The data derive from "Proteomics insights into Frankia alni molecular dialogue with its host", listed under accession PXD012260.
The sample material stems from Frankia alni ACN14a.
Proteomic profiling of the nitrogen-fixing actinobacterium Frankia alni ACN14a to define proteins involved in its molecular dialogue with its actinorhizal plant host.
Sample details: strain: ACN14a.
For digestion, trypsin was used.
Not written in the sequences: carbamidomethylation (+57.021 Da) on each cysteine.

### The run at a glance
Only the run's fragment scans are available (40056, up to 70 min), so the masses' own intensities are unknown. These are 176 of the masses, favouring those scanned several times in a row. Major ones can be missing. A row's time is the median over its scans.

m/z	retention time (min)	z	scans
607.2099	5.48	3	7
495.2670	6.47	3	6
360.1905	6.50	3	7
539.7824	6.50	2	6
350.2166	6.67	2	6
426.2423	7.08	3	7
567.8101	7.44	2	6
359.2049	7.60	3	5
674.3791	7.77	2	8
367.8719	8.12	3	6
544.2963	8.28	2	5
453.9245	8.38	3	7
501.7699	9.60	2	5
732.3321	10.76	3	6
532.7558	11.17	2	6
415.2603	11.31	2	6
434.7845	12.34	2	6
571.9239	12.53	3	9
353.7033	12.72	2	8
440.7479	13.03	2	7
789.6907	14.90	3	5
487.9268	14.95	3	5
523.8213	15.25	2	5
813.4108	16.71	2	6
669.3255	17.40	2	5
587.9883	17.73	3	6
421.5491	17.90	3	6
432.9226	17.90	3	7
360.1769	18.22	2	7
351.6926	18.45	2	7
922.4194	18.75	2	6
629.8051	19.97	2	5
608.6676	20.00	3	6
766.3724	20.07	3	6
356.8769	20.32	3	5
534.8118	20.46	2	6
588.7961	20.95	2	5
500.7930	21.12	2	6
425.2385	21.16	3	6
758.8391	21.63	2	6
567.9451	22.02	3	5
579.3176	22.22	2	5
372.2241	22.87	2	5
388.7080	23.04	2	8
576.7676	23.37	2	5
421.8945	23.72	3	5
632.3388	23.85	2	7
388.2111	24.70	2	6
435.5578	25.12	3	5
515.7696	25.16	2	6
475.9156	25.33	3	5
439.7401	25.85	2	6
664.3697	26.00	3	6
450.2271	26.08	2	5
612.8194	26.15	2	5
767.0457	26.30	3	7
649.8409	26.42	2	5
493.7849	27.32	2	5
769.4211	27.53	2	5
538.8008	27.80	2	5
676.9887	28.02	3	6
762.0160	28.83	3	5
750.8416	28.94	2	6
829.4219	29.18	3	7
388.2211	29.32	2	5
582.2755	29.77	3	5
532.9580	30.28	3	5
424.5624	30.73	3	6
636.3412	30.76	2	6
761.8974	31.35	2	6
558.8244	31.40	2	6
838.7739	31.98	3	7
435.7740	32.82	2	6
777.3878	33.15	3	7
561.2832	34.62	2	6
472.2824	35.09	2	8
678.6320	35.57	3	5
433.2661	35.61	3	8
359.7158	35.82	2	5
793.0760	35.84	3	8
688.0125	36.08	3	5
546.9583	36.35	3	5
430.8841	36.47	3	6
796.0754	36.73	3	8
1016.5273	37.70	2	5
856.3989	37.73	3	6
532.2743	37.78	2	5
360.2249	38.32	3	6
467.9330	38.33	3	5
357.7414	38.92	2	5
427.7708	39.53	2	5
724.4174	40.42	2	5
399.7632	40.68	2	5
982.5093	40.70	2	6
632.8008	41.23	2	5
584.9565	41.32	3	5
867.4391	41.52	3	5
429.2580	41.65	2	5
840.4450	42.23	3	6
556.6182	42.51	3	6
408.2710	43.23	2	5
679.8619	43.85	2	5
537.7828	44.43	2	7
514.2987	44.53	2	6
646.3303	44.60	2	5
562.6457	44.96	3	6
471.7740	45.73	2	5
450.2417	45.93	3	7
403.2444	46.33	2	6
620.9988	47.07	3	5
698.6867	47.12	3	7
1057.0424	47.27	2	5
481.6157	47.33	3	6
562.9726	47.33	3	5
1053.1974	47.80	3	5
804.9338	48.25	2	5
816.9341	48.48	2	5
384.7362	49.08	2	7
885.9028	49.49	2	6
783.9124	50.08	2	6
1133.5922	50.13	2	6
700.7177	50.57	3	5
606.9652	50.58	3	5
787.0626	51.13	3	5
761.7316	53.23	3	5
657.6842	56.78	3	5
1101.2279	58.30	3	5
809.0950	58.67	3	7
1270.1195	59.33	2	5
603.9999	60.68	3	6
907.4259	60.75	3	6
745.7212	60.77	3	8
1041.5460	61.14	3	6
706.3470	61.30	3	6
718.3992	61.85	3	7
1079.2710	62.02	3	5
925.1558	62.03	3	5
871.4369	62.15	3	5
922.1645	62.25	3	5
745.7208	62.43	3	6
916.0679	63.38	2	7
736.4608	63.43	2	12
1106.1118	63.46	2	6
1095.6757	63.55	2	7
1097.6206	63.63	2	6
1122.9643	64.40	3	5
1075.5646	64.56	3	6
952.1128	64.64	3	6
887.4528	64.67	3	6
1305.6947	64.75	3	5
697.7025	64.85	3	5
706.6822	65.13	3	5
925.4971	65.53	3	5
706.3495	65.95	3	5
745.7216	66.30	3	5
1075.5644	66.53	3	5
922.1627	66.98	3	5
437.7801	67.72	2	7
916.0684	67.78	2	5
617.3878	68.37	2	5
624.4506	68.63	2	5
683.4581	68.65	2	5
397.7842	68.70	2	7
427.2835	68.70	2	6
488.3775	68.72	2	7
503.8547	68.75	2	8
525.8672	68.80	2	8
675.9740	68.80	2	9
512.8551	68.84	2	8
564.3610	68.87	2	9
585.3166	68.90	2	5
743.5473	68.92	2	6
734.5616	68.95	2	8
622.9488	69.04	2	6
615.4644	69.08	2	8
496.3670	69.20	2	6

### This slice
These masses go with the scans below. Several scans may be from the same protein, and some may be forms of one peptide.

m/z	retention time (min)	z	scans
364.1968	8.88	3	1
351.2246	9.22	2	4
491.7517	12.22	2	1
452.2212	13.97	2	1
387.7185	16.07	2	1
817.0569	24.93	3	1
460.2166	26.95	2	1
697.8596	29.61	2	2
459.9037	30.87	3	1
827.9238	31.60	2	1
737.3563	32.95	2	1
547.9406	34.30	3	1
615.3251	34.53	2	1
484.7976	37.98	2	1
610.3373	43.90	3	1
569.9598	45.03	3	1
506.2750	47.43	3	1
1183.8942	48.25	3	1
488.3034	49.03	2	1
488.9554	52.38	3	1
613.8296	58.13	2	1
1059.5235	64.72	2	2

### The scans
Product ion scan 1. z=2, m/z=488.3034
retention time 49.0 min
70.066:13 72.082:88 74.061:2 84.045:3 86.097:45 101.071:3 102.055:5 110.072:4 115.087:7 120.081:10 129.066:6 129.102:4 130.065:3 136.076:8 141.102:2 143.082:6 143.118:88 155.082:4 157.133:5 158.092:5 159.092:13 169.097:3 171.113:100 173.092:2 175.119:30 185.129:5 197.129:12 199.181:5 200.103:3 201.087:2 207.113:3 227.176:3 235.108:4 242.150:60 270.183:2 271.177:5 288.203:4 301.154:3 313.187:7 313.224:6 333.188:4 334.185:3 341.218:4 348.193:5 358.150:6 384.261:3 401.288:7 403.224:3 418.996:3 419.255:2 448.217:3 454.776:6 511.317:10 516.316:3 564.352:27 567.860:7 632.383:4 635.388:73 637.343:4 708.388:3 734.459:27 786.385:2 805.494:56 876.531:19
Interpreted peaks: 72.082 is Imm-V, 86.097 is Imm-L/I, 115.087 is int AA-CO, 136.076 is Imm-Y, 143.082 is int AA, 143.118 is a2, 158.092 is y1-NH3, 171.113 is b2, 175.119 is y1, 199.181 is int LL-CO, 207.113 is int AY-CO, 227.176 is int LL, 235.108 is int AY, 242.150 is b3, 271.177 is y2-NH3, 288.203 is y2, 313.187 is int AAVA, 313.224 is a4, 341.218 is b4, 348.193 is int AYL, 384.261 is y3-NH3, 401.288 is y3, 564.352 is y4, 635.388 is y5, 734.459 is y6, 805.494 is y7, 876.531 is y8
Match: VAAVAYLLR, firm, 99%

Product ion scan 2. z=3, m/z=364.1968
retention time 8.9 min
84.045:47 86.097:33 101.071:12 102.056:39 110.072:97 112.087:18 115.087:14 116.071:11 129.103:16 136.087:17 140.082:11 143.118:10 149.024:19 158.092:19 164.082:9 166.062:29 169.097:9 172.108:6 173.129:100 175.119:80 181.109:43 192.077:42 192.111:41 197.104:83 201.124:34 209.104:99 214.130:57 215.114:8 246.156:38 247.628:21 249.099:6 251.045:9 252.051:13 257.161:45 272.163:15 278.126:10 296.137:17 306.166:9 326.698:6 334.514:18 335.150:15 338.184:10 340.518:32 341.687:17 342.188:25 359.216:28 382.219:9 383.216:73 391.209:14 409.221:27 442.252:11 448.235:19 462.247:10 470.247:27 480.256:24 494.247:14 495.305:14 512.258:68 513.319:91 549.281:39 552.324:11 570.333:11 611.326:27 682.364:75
Interpreted peaks: 84.045 is Imm-E-H2O, 86.097 is Imm-L/I, 102.056 is Imm-E, 110.072 is Imm-H, 112.087 is Imm-R-NH3, 158.092 is y1-NH3, 173.129 is int SI-CO, 175.119 is y1, 181.109 is a2, 192.111 is y3++, 201.124 is int SI, 209.104 is b2, 246.156 is y2, 247.628 is y4-H2O++, 272.163 is int SIA, 278.126 is b3-H2O, 296.137 is b3, 306.166 is y5++, 338.184 is int HSI, 340.518 is y9+++, 341.687 is y6++, 383.216 is y3, 391.209 is b4-H2O, 409.221 is b4, 462.247 is b5-H2O, 480.256 is b5, 494.247 is y4-H2O, 512.258 is y4, 611.326 is y5, 682.364 is y6
Match: AHSIAVEHAR, firm, 99%
Probable second peptide in the scan: GRPAIGR [z=2] - 214.130 is b2, 382.219 is b4, 495.305 is b5, 513.319 is y5, 552.324 is b6

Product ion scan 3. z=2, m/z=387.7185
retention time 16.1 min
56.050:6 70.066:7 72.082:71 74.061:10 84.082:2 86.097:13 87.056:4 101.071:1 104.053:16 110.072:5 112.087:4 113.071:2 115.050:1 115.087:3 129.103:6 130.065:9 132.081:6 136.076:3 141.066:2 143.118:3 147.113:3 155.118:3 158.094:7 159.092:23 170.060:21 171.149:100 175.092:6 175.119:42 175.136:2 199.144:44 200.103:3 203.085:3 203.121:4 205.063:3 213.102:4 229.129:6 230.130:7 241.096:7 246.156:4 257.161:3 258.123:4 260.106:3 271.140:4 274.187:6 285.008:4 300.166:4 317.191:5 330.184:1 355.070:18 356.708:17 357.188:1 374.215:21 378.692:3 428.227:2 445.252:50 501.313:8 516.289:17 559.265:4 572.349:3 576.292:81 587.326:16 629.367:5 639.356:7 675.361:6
Interpreted peaks: 72.082 is Imm-V, 104.053 is Imm-M, 112.087 is Imm-R-NH3, 158.094 is y1-NH3, 171.149 is a2, 175.119 is y1, 199.144 is b2, 200.103 is int AGA, 203.085 is int MA, 229.129 is y2-NH3, 246.156 is y2, 260.106 is int MAG, 271.140 is int AGAA, 300.166 is y3-NH3, 317.191 is y3, 330.184 is b3, 357.188 is y4-NH3, 374.215 is y4, 428.227 is y5-NH3, 445.252 is y5, 559.265 is y6-NH3, 576.292 is y6, 675.361 is y7
Match: VVMAGAAR, firm, 99%

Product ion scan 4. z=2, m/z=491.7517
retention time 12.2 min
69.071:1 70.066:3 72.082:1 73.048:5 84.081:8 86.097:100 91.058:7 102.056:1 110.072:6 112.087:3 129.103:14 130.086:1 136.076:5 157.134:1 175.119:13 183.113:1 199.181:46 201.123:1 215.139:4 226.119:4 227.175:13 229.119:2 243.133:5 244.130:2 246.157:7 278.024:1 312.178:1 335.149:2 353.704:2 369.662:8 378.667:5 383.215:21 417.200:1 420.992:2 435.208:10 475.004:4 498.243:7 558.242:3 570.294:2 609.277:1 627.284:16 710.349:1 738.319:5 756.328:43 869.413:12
Interpreted peaks: 86.097 is Imm-L/I, 102.056 is Imm-E, 110.072 is Imm-H, 112.087 is Imm-R-NH3, 175.119 is y1, 199.181 is a2, 215.139 is int LE-CO, 227.175 is b2, 243.133 is int LE, 246.157 is y2, 369.662 is y6-H2O++, 378.667 is y6++, 383.215 is y3, 435.208 is y7++, 498.243 is y4, 609.277 is y5-H2O, 627.284 is y5, 738.319 is y6-H2O, 756.328 is y6, 869.413 is y7
Match: ILEEDHAR, firm, 99%

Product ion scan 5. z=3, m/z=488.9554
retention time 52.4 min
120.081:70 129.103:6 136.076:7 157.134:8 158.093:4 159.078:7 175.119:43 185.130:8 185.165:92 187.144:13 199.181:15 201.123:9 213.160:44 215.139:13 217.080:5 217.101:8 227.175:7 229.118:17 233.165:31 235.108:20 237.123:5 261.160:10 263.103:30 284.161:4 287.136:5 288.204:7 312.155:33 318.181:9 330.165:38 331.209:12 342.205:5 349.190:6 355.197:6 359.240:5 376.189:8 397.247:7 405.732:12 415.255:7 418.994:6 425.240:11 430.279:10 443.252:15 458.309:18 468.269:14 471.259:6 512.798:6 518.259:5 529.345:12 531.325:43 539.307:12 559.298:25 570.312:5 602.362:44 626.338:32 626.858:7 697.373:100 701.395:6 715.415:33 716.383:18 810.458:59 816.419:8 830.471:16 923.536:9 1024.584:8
Interpreted peaks: 158.093 is y1-NH3, 175.119 is y1, 185.165 is a2, 213.160 is b2, 312.155 is int LDT-H2O, 330.165 is int LDT, 331.209 is y3, 349.190 is y7++, 405.732 is y8++, 443.252 is int LLDT, 468.269 is y4, 512.798 is y10++, 539.307 is y5, 570.312 is y11++, 626.338 is y6, 626.858 is y12++, 697.373 is y7, 810.458 is y8, 923.536 is y9, 1024.584 is y10
Match: VLLDTLIASAHGVR, firm, 99%
Probable second peptide in the scan: SAITYIDGDAGILR [z=3] - 159.078 is b2, 288.204 is y2, 458.309 is y4, 529.345 is y5, 701.395 is y7, 816.419 is y8

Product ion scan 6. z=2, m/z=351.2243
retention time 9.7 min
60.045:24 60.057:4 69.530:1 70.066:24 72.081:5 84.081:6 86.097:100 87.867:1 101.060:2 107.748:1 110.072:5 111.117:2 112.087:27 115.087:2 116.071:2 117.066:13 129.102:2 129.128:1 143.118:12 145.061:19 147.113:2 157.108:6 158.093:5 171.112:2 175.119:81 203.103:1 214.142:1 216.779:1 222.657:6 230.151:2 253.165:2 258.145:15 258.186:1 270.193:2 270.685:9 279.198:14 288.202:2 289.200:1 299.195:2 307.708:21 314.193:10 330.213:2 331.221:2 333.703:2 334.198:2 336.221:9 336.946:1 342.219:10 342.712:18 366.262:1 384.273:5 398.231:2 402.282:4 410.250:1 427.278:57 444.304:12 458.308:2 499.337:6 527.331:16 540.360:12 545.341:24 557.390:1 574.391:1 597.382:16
Interpreted peaks: no ion series assigned
Match: none found

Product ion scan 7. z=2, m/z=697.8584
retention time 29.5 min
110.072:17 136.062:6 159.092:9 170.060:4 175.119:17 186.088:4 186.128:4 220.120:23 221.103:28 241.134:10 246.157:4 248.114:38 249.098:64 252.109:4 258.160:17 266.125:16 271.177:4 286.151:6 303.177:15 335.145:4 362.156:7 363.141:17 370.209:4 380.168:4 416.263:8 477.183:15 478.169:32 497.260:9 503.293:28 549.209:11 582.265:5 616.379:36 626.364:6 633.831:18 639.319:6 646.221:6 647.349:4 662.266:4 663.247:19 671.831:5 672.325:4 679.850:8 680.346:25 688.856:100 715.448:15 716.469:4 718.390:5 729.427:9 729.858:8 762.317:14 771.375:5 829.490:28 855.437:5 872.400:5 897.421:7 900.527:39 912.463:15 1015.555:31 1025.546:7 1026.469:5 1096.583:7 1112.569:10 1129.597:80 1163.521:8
Interpreted peaks: 110.072 is Imm-H, 175.119 is y1, 246.157 is y2, 248.114 is b2-H2O, 249.098 is b2-NH3, 252.109 is int HN, 266.125 is b2, 286.151 is y3-NH3, 303.177 is y3, 362.156 is b3-H2O, 363.141 is b3-NH3, 380.168 is b3, 416.263 is y4, 477.183 is b4-H2O, 478.169 is b4-NH3, 503.293 is y5, 549.209 is b5-NH3, 616.379 is y6, 633.831 is y12++, 662.266 is b6-H2O, 663.247 is b6-NH3, 688.856 is precursor-H2O++, 715.448 is y7, 762.317 is b7-NH3, 829.490 is y8, 900.527 is y9, 1015.555 is y10, 1112.569 is y11-NH3, 1129.597 is y11
Match: QHNDANVLSLGAR, firm, 99%
Probable second peptide in the scan: GGAIALGHALGGSGTR [z=2] - 186.088 is b3, 370.209 is b5, 647.349 is y7, 718.390 is y8, 912.463 is y10, 1025.546 is y11, 1096.583 is y12

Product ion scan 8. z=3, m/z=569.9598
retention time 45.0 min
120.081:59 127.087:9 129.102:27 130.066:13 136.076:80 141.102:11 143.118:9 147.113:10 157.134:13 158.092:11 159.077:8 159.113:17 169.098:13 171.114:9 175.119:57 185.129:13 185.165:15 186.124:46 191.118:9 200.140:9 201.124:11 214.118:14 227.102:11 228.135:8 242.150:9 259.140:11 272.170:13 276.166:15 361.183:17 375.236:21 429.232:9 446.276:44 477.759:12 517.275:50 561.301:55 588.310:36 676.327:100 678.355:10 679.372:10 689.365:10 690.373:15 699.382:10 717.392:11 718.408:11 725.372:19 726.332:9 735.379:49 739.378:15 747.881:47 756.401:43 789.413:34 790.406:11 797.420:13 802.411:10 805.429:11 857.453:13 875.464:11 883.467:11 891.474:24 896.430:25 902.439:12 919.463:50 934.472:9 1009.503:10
Interpreted peaks: 136.076 is Imm-Y, 143.118 is int AV-CO, 158.092 is y1-NH3, 159.077 is int TG, 171.114 is int AV, 175.119 is y1, 186.124 is a2, 201.124 is int VT, 214.118 is b2, 259.140 is y2-NH3, 276.166 is y2, 375.236 is y3, 446.276 is y4, 561.301 is y5, 676.327 is y6, 690.373 is y12++, 699.382 is b6, 739.378 is b7-NH3, 747.881 is y13++, 756.401 is b7, 789.413 is y7, 797.420 is y14++, 891.474 is a8, 902.439 is b8-NH3, 919.463 is b8, 934.472 is y8-H2O, 1009.503 is y9
Match: NVDRLTGYLDDAVTR, firm, 99%

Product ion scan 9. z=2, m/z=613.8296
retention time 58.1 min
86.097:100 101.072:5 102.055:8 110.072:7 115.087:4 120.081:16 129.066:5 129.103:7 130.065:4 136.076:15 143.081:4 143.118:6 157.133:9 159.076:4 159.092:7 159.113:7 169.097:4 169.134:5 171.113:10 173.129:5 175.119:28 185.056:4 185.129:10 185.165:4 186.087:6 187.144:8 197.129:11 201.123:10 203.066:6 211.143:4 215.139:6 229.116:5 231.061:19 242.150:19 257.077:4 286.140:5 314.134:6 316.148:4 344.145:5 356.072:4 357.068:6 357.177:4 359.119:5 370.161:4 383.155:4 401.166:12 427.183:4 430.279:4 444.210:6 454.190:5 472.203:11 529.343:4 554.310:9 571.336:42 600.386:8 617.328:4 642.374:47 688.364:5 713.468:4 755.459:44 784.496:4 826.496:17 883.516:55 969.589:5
Interpreted peaks: 86.097 is Imm-L/I, 101.072 is int GA-CO, 129.066 is int GA, 143.118 is int LG-CO, 157.133 is int AL-CO, 159.092 is Imm-W, 169.097 is int AP, 171.113 is int LG, 175.119 is y1, 185.129 is int AL, 201.123 is int DL-CO, 203.066 is a2, 211.143 is int PL, 229.116 is int DL, 231.061 is b2, 286.140 is int DLG, 316.148 is a3, 344.145 is b3, 357.177 is int DLGA, 383.155 is b4-H2O, 401.166 is b4, 444.210 is a5, 454.190 is b5-H2O, 472.203 is b5, 554.310 is y4-NH3, 571.336 is y4, 642.374 is y5, 755.459 is y6, 826.496 is y7, 883.516 is y8
Match: DDLGALAPLWR, firm, 99%
Probable second peptide in the scan: AAVVTGAGAGIGQAIAVALAR [z=3] - 143.081 is b2, 242.150 is b3, 430.279 is y4, 529.343 is y5, 600.386 is y6, 713.468 is y7, 969.589 is y10

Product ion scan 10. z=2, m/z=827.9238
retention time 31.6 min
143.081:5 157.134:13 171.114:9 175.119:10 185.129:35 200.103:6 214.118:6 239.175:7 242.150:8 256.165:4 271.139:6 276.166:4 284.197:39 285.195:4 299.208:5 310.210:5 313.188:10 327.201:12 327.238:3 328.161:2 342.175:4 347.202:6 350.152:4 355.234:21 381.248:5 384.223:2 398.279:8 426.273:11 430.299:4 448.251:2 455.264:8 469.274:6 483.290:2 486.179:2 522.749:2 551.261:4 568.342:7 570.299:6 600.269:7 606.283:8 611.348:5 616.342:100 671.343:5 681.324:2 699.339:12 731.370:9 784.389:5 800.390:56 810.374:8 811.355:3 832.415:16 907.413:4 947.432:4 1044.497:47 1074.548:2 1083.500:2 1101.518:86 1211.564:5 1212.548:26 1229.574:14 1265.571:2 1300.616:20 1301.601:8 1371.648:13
Interpreted peaks: 143.081 is int AA, 157.134 is a2, 171.114 is int VA, 175.119 is y1, 185.129 is b2, 200.103 is int AQ, 242.150 is int VAA, 271.139 is int AAQ, 276.166 is y2, 284.197 is b3, 327.238 is a4, 328.161 is int AAQG, 347.202 is y3, 355.234 is b4, 398.279 is a5, 426.273 is b5, 448.251 is y4, 522.749 is y10++, 551.261 is y11++, 606.283 is y12-H2O++, 611.348 is b7, 616.342 is y6, 731.370 is y7, 832.415 is y8, 947.432 is y9, 1044.497 is y10, 1083.500 is y11-H2O, 1101.518 is y11, 1211.564 is y12-H2O, 1212.548 is y12-NH3, 1229.574 is y12, 1300.616 is y13, 1371.648 is y14
Match: ALVAAQGPDTDPATATR, firm, 99%

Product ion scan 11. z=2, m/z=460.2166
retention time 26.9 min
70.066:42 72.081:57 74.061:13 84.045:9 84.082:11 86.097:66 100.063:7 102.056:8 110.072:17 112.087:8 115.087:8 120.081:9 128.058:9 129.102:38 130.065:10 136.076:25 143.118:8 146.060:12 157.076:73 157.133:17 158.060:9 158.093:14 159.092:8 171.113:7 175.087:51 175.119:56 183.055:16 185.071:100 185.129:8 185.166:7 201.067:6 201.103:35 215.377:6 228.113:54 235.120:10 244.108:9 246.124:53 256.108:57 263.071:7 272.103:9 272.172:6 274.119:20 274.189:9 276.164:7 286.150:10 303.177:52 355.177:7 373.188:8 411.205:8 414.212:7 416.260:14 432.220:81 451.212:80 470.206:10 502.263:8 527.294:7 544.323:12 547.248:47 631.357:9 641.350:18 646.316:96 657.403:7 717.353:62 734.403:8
Interpreted peaks: 74.061 is a1, 84.045 is Imm-E-H2O, 102.056 is Imm-E, 112.087 is Imm-R-NH3, 158.093 is y1-NH3, 159.092 is Imm-W, 175.119 is y1, 286.150 is y3-NH3, 303.177 is y3, 414.212 is y4-H2O, 432.220 is y4, 451.212 is precursor-H2O++, 470.206 is b4-H2O
Match: TWAEEAGR, tentative, 55%

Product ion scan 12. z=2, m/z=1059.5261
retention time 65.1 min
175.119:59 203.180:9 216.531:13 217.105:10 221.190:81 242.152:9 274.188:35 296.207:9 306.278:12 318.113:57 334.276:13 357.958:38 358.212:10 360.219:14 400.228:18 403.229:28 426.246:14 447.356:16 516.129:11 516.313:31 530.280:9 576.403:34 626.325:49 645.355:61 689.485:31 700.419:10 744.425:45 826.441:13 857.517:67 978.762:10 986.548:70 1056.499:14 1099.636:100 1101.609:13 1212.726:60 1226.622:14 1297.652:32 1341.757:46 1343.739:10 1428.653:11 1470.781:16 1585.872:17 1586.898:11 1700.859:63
Interpreted peaks: no ion series assigned
Match: not identified

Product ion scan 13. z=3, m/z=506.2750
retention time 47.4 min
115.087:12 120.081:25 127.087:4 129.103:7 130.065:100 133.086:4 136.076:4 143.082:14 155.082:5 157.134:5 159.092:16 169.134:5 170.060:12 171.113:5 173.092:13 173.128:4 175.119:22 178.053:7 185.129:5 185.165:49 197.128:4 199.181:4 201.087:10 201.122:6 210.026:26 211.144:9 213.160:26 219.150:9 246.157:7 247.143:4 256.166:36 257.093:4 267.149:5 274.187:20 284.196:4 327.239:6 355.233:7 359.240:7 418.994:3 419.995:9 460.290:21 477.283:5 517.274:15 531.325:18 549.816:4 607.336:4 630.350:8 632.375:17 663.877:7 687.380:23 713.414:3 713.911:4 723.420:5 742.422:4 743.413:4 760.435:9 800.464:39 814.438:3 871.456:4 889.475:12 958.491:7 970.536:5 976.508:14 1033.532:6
Interpreted peaks: 115.087 is a2, 143.082 is b2, 159.092 is Imm-W, 175.119 is y1, 246.157 is y2, 256.166 is b3, 284.196 is int ALV, 327.239 is a4, 355.233 is b4, 359.240 is y3, 460.290 is y4, 531.325 is y5, 632.375 is y6, 742.422 is y7-H2O, 760.435 is y7, 871.456 is y8-H2O, 889.475 is y8, 958.491 is y9-H2O, 976.508 is y9
Match: AALVWSEQTATLAR, firm, 99%

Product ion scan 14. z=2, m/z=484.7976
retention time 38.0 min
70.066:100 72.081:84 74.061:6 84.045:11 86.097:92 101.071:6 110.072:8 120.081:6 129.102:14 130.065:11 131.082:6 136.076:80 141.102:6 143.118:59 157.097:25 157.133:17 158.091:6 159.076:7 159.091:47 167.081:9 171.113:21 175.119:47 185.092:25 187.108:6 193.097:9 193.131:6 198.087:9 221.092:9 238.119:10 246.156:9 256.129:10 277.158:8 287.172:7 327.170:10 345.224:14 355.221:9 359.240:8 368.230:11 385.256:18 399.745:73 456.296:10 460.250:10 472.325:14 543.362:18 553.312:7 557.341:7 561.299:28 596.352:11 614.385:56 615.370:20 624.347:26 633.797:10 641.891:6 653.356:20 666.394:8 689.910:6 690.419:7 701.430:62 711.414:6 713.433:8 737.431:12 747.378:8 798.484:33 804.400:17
Interpreted peaks: 70.066 is Imm-P, 72.081 is Imm-V, 86.097 is Imm-L/I, 131.082 is int SA-CO, 143.118 is a2, 157.097 is int PS-CO, 158.091 is y1-NH3, 159.076 is int SA, 167.081 is int PS-H2O, 171.113 is b2, 175.119 is y1, 185.092 is int PS, 238.119 is int PSA-H2O, 246.156 is y2, 256.129 is int PSA, 359.240 is y3, 399.745 is y8++, 472.325 is y4, 543.362 is y5, 701.430 is y7, 798.484 is y8
Match: AVPSAALLAR, firm, 99%
Probable second peptide in the scan: APGRLEIVGTAPLR [z=3] - 385.256 is y3, 456.296 is y4, 557.341 is y5, 624.347 is b6, 713.433 is y7, 737.431 is b7

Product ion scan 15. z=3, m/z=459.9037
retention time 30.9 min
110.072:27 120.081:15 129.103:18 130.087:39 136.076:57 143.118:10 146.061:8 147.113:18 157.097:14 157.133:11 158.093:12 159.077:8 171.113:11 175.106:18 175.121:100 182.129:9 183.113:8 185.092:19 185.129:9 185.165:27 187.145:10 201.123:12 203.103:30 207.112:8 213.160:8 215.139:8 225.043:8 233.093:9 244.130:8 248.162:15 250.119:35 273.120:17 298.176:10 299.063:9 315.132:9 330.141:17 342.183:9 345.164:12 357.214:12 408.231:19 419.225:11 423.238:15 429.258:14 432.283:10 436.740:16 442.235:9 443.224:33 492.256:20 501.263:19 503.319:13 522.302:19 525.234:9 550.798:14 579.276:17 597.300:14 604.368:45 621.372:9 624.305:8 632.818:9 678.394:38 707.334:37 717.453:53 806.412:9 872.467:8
Interpreted peaks: 110.072 is Imm-H, 120.081 is Imm-F, 136.076 is Imm-Y, 158.093 is y1-NH3, 175.121 is y1, 250.119 is a2, 357.214 is int GVVT, 408.231 is y7++, 423.238 is y3, 436.740 is y8++, 492.256 is y9-H2O++, 501.263 is y9++, 522.302 is y4, 550.798 is y10++, 621.372 is y5, 678.394 is y6, 872.467 is y8
Match: NYVEGHGVVTFR, firm, 99%

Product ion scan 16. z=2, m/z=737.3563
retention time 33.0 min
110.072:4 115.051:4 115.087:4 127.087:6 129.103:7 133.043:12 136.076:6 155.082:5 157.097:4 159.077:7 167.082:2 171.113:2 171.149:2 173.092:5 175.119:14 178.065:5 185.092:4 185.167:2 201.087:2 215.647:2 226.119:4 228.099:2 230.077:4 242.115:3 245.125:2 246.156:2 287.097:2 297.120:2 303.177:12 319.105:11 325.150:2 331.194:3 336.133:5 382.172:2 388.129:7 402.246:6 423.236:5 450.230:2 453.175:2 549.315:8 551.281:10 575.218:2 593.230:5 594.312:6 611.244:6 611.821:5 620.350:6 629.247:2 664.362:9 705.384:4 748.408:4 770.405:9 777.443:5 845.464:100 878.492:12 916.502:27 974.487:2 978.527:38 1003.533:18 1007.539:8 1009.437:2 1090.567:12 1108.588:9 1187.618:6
Interpreted peaks: 115.051 is b2, 127.087 is int GP-CO, 129.103 is int VG-CO, 155.082 is int GP, 157.097 is int VG, 159.077 is int SA, 167.082 is int PS-H2O, 175.119 is y1, 185.092 is int PS, 226.119 is int PQ, 230.077 is b3, 242.115 is int GPS, 246.156 is y2, 287.097 is b4, 303.177 is y3, 402.246 is y4, 423.236 is y8++, 453.175 is b6-H2O, 549.315 is y5, 594.312 is y12++, 611.244 is b8-H2O, 620.350 is y6, 629.247 is b8, 748.408 is y7, 845.464 is y8, 916.502 is y9, 1003.533 is y10, 1090.567 is y11, 1187.618 is y12
Match: GGDGPSSAPQAFVGAR, firm, 99%

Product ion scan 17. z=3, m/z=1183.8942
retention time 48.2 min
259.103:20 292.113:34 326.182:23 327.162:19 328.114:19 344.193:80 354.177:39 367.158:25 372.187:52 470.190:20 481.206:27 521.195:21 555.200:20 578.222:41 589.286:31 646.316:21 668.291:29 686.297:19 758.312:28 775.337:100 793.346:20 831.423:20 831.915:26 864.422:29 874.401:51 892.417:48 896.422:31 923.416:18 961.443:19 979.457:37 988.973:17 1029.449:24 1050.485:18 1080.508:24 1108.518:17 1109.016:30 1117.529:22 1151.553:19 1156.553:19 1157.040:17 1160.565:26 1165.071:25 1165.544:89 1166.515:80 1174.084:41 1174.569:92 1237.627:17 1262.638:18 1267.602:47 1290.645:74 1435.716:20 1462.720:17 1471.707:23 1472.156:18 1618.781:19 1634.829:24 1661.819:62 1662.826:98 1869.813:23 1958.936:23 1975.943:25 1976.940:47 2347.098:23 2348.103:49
Interpreted peaks: no ion series assigned
Match: no reliable match

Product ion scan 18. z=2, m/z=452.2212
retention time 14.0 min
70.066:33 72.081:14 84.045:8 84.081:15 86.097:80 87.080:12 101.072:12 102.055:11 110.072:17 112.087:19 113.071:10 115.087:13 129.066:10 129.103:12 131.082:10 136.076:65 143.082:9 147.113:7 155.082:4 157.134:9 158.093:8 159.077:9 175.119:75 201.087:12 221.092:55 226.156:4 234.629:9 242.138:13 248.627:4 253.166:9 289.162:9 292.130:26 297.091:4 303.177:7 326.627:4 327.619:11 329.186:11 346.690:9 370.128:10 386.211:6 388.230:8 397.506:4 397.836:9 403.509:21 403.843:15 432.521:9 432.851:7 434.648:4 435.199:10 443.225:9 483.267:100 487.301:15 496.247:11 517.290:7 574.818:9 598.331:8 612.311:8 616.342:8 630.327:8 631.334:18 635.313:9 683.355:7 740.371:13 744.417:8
Interpreted peaks: 70.066 is Imm-P, 84.045 is Imm-E-H2O, 101.072 is int GA-CO, 102.055 is Imm-E, 112.087 is Imm-R-NH3, 129.066 is int GA, 136.076 is Imm-Y, 155.082 is int PG, 158.093 is y1-NH3, 175.119 is y1, 201.087 is int AE, 221.092 is b2, 242.138 is y5++, 292.130 is b3, 386.211 is y4, 483.267 is y5, 612.311 is y6, 683.355 is y7, 740.371 is y8
Match: YGAEPGPGR, firm, 99%

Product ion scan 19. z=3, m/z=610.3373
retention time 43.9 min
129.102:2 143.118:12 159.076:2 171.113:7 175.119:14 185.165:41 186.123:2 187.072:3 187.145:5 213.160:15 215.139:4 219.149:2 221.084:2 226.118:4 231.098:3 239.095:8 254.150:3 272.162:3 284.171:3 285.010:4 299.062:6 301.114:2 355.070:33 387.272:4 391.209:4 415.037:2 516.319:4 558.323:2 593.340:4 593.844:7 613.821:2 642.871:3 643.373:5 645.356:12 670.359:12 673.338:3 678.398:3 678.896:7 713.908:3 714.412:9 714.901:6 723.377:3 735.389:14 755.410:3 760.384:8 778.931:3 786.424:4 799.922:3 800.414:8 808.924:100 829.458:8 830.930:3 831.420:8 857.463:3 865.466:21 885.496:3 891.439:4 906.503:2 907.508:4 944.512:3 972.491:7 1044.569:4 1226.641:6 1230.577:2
Interpreted peaks: 159.076 is int AD-CO, 175.119 is y1, 185.165 is a2, 187.072 is int AD, 213.160 is b2, 387.272 is y3, 391.209 is int FSR, 516.319 is y4, 613.821 is y11++, 645.356 is y5, 735.389 is y13++, 760.384 is y6, 799.922 is y14-H2O++, 800.414 is y14-NH3++, 808.924 is y14++, 831.420 is y7, 865.466 is y15++, 885.496 is b8, 944.512 is y8, 1226.641 is y11
Match: VLFSRPGQLADEEIVR, firm, 99%

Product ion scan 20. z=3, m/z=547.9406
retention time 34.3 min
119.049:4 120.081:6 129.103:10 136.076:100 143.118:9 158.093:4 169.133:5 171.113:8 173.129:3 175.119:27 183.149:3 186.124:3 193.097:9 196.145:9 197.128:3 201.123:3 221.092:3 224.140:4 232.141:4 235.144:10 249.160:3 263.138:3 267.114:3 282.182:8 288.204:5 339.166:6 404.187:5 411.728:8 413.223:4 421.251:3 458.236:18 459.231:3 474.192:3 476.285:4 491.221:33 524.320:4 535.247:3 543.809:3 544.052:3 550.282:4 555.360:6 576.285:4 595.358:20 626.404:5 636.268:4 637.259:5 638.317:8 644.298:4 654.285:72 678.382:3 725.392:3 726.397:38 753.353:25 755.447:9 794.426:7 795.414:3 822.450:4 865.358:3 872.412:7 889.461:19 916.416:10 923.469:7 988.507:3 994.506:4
Interpreted peaks: 136.076 is Imm-Y, 158.093 is a3, 175.119 is y1, 186.124 is int GK, 235.144 is int YV-CO, 263.138 is int YV, 282.182 is int PLA, 404.187 is y3, 413.223 is int PLAM, 474.192 is y4-NH3, 491.221 is y4, 524.320 is b6, 576.285 is int PLAMY, 595.358 is b7, 637.259 is y5-NH3, 654.285 is y5, 726.397 is b8, 753.353 is y6, 889.461 is b9, 916.416 is y7
Match: AGGKPLAMYVYSNDR, firm, 99%
Probable second peptide in the scan: SGPVEAPLVAR [z=2] - 555.360 is y5, 626.404 is y6, 638.317 is b7, 755.447 is y7

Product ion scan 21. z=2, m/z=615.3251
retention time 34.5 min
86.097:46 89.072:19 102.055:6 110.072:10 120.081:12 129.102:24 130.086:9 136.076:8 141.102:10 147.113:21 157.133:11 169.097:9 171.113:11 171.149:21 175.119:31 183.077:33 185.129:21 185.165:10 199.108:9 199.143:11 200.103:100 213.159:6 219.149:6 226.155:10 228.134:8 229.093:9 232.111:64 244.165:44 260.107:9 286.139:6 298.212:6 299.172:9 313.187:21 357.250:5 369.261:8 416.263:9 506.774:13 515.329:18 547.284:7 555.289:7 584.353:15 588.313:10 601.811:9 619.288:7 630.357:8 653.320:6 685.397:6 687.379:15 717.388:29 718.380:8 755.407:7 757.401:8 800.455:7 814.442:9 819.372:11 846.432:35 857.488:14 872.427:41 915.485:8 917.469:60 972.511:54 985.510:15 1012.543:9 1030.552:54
Interpreted peaks: 86.097 is Imm-L/I, 102.055 is Imm-E, 157.133 is int LA-CO, 171.113 is int VA, 175.119 is y1, 183.077 is b2-NH3, 185.129 is int LA, 200.103 is b2, 228.134 is int VAG, 286.139 is int DVA, 313.187 is b3, 416.263 is y4, 506.774 is y10-H2O++, 515.329 is y5, 630.357 is y6, 717.388 is y7, 846.432 is y8, 917.469 is y9, 1012.543 is y10-H2O, 1030.552 is y10
Match: AQLAESDVAGLR, firm, 99%
Probable second peptide in the scan: CVDGIVANVER [z=2] - 260.107 is b2, 588.313 is y5, 687.379 is y6, 857.488 is y8, 972.511 is y9

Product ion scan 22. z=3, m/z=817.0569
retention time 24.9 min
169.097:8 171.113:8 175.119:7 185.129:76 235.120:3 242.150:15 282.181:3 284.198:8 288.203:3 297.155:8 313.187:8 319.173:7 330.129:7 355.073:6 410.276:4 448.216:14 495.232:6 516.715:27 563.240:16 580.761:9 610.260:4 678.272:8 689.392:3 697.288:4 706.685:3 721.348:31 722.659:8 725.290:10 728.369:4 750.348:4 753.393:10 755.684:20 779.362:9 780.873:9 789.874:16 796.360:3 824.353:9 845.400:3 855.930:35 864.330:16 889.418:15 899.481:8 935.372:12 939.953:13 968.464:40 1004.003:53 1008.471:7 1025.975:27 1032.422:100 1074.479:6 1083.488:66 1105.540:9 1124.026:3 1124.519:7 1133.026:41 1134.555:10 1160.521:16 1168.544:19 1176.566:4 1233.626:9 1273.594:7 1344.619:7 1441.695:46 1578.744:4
Interpreted peaks: 169.097 is int PA, 171.113 is int AV, 175.119 is y1, 185.129 is b2, 235.120 is int HP, 282.181 is int PAL, 284.198 is b3, 319.173 is y3, 330.129 is int VDD, 410.276 is int PALK, 448.216 is y4, 516.715 is y10++, 563.240 is y5, 580.761 is y11++, 678.272 is y6, 721.348 is y14++, 722.659 is y21+++, 755.684 is y22+++, 779.362 is y23+++, 780.873 is y15-H2O++, 789.874 is y15++, 845.400 is y16-NH3++, 864.330 is y8, 935.372 is y9, 939.953 is y18++, 968.464 is y19++, 1008.471 is b10, 1025.975 is y20++, 1032.422 is y10, 1074.479 is y21-H2O++, 1083.488 is y21++, 1105.540 is b11, 1124.026 is y22-H2O++, 1124.519 is y22-NH3++, 1133.026 is y22++, 1160.521 is y11, 1168.544 is y23++, 1176.566 is b12, 1273.594 is y12, 1441.695 is y14, 1578.744 is y15
Match: IAVDDGTAQHPALKPAGEDDESGR, firm, 99%

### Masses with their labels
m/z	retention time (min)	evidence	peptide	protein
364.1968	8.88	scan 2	AHSIAVEHAR	Medium-chain Acyl-CoA dehydrogenase (Q0RGH7)
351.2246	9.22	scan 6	no label	-
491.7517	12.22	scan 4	ILEEDHAR	Uncharacterized protein (Q0RPL4)
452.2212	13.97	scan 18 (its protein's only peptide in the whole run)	YGAEPGPGR	Methyltransferase type 12 (Q0RPS3) (rests on one peptide)
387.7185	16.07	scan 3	VVMAGAAR	Aldehyde dehydrogenase (Q0RGI9)
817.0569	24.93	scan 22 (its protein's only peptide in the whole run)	IAVDDGTAQHPALKPAGEDDESGR	Histidine kinase/HSP90-like ATPase domain-containing protein (Q0RQI5) (rests on one peptide)
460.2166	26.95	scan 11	TWAEEAGR (uncertain)	DNA recombination protein RmuC (Q0RCR0), if the peptide is right
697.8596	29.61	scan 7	QHNDANVLSLGAR	Ribose/galactose isomerase (Q0RPL9)
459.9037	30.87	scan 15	NYVEGHGVVTFR	Medium-chain Acyl-CoA dehydrogenase (Q0RGH7)
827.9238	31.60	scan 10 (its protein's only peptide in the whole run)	ALVAAQGPDTDPATATR	Regulatory protein (Q0RTK2) (rests on one peptide)
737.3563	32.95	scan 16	GGDGPSSAPQAFVGAR	RNA-binding protein (Q0RFK2)
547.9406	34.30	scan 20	AGGKPLAMYVYSNDR	Aldehyde dehydrogenase (Q0RGI9)
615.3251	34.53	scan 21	AQLAESDVAGLR	DNA recombination protein RmuC (Q0RCR0)
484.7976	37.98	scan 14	AVPSAALLAR	RNA-binding protein (Q0RFK2)
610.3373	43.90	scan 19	VLFSRPGQLADEEIVR	RNA-binding protein (Q0RFK2)
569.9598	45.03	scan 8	NVDRLTGYLDDAVTR	Aldehyde dehydrogenase (Q0RGI9)
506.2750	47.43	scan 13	AALVWSEQTATLAR	Ribose/galactose isomerase (Q0RPL9)
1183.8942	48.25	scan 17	no label	-
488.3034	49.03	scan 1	VAAVAYLLR	RNA-binding protein (Q0RFK2)
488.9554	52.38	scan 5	VLLDTLIASAHGVR	RNA-binding protein (Q0RFK2)
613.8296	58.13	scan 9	DDLGALAPLWR	Uncharacterized protein (Q0RPL4)
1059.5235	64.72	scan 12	no label	-

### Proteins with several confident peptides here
- Scans 1, 5, 14, 16 and 19: 5 peptides of RNA-binding protein (FRAAL5101, Q0RFK2). These scans cover residues 95-103, 246-259, 278-293, 378-393 and 424-433 of its 436 residues.
- Scans 2 and 15: 2 peptides of Medium-chain Acyl-CoA dehydrogenase (FRAAL4769, Q0RGH7). These scans cover residues 214-225 and 267-276 of its 409 residues.
- Scans 3, 8 and 20: 3 peptides of Aldehyde dehydrogenase (FRAAL4757, Q0RGI9). These scans cover residues 222-229, 318-332 and 390-404 of its 474 residues.
- Scans 4 and 9: 2 peptides of Uncharacterized protein (FRAAL1867, Q0RPL4). These scans cover residues 65-75 and 141-148 of its 171 residues.
- Scans 7 and 13: 2 peptides of Ribose/galactose isomerase (FRAAL1862, Q0RPL9). These scans cover residues 62-88 of its 140 residues.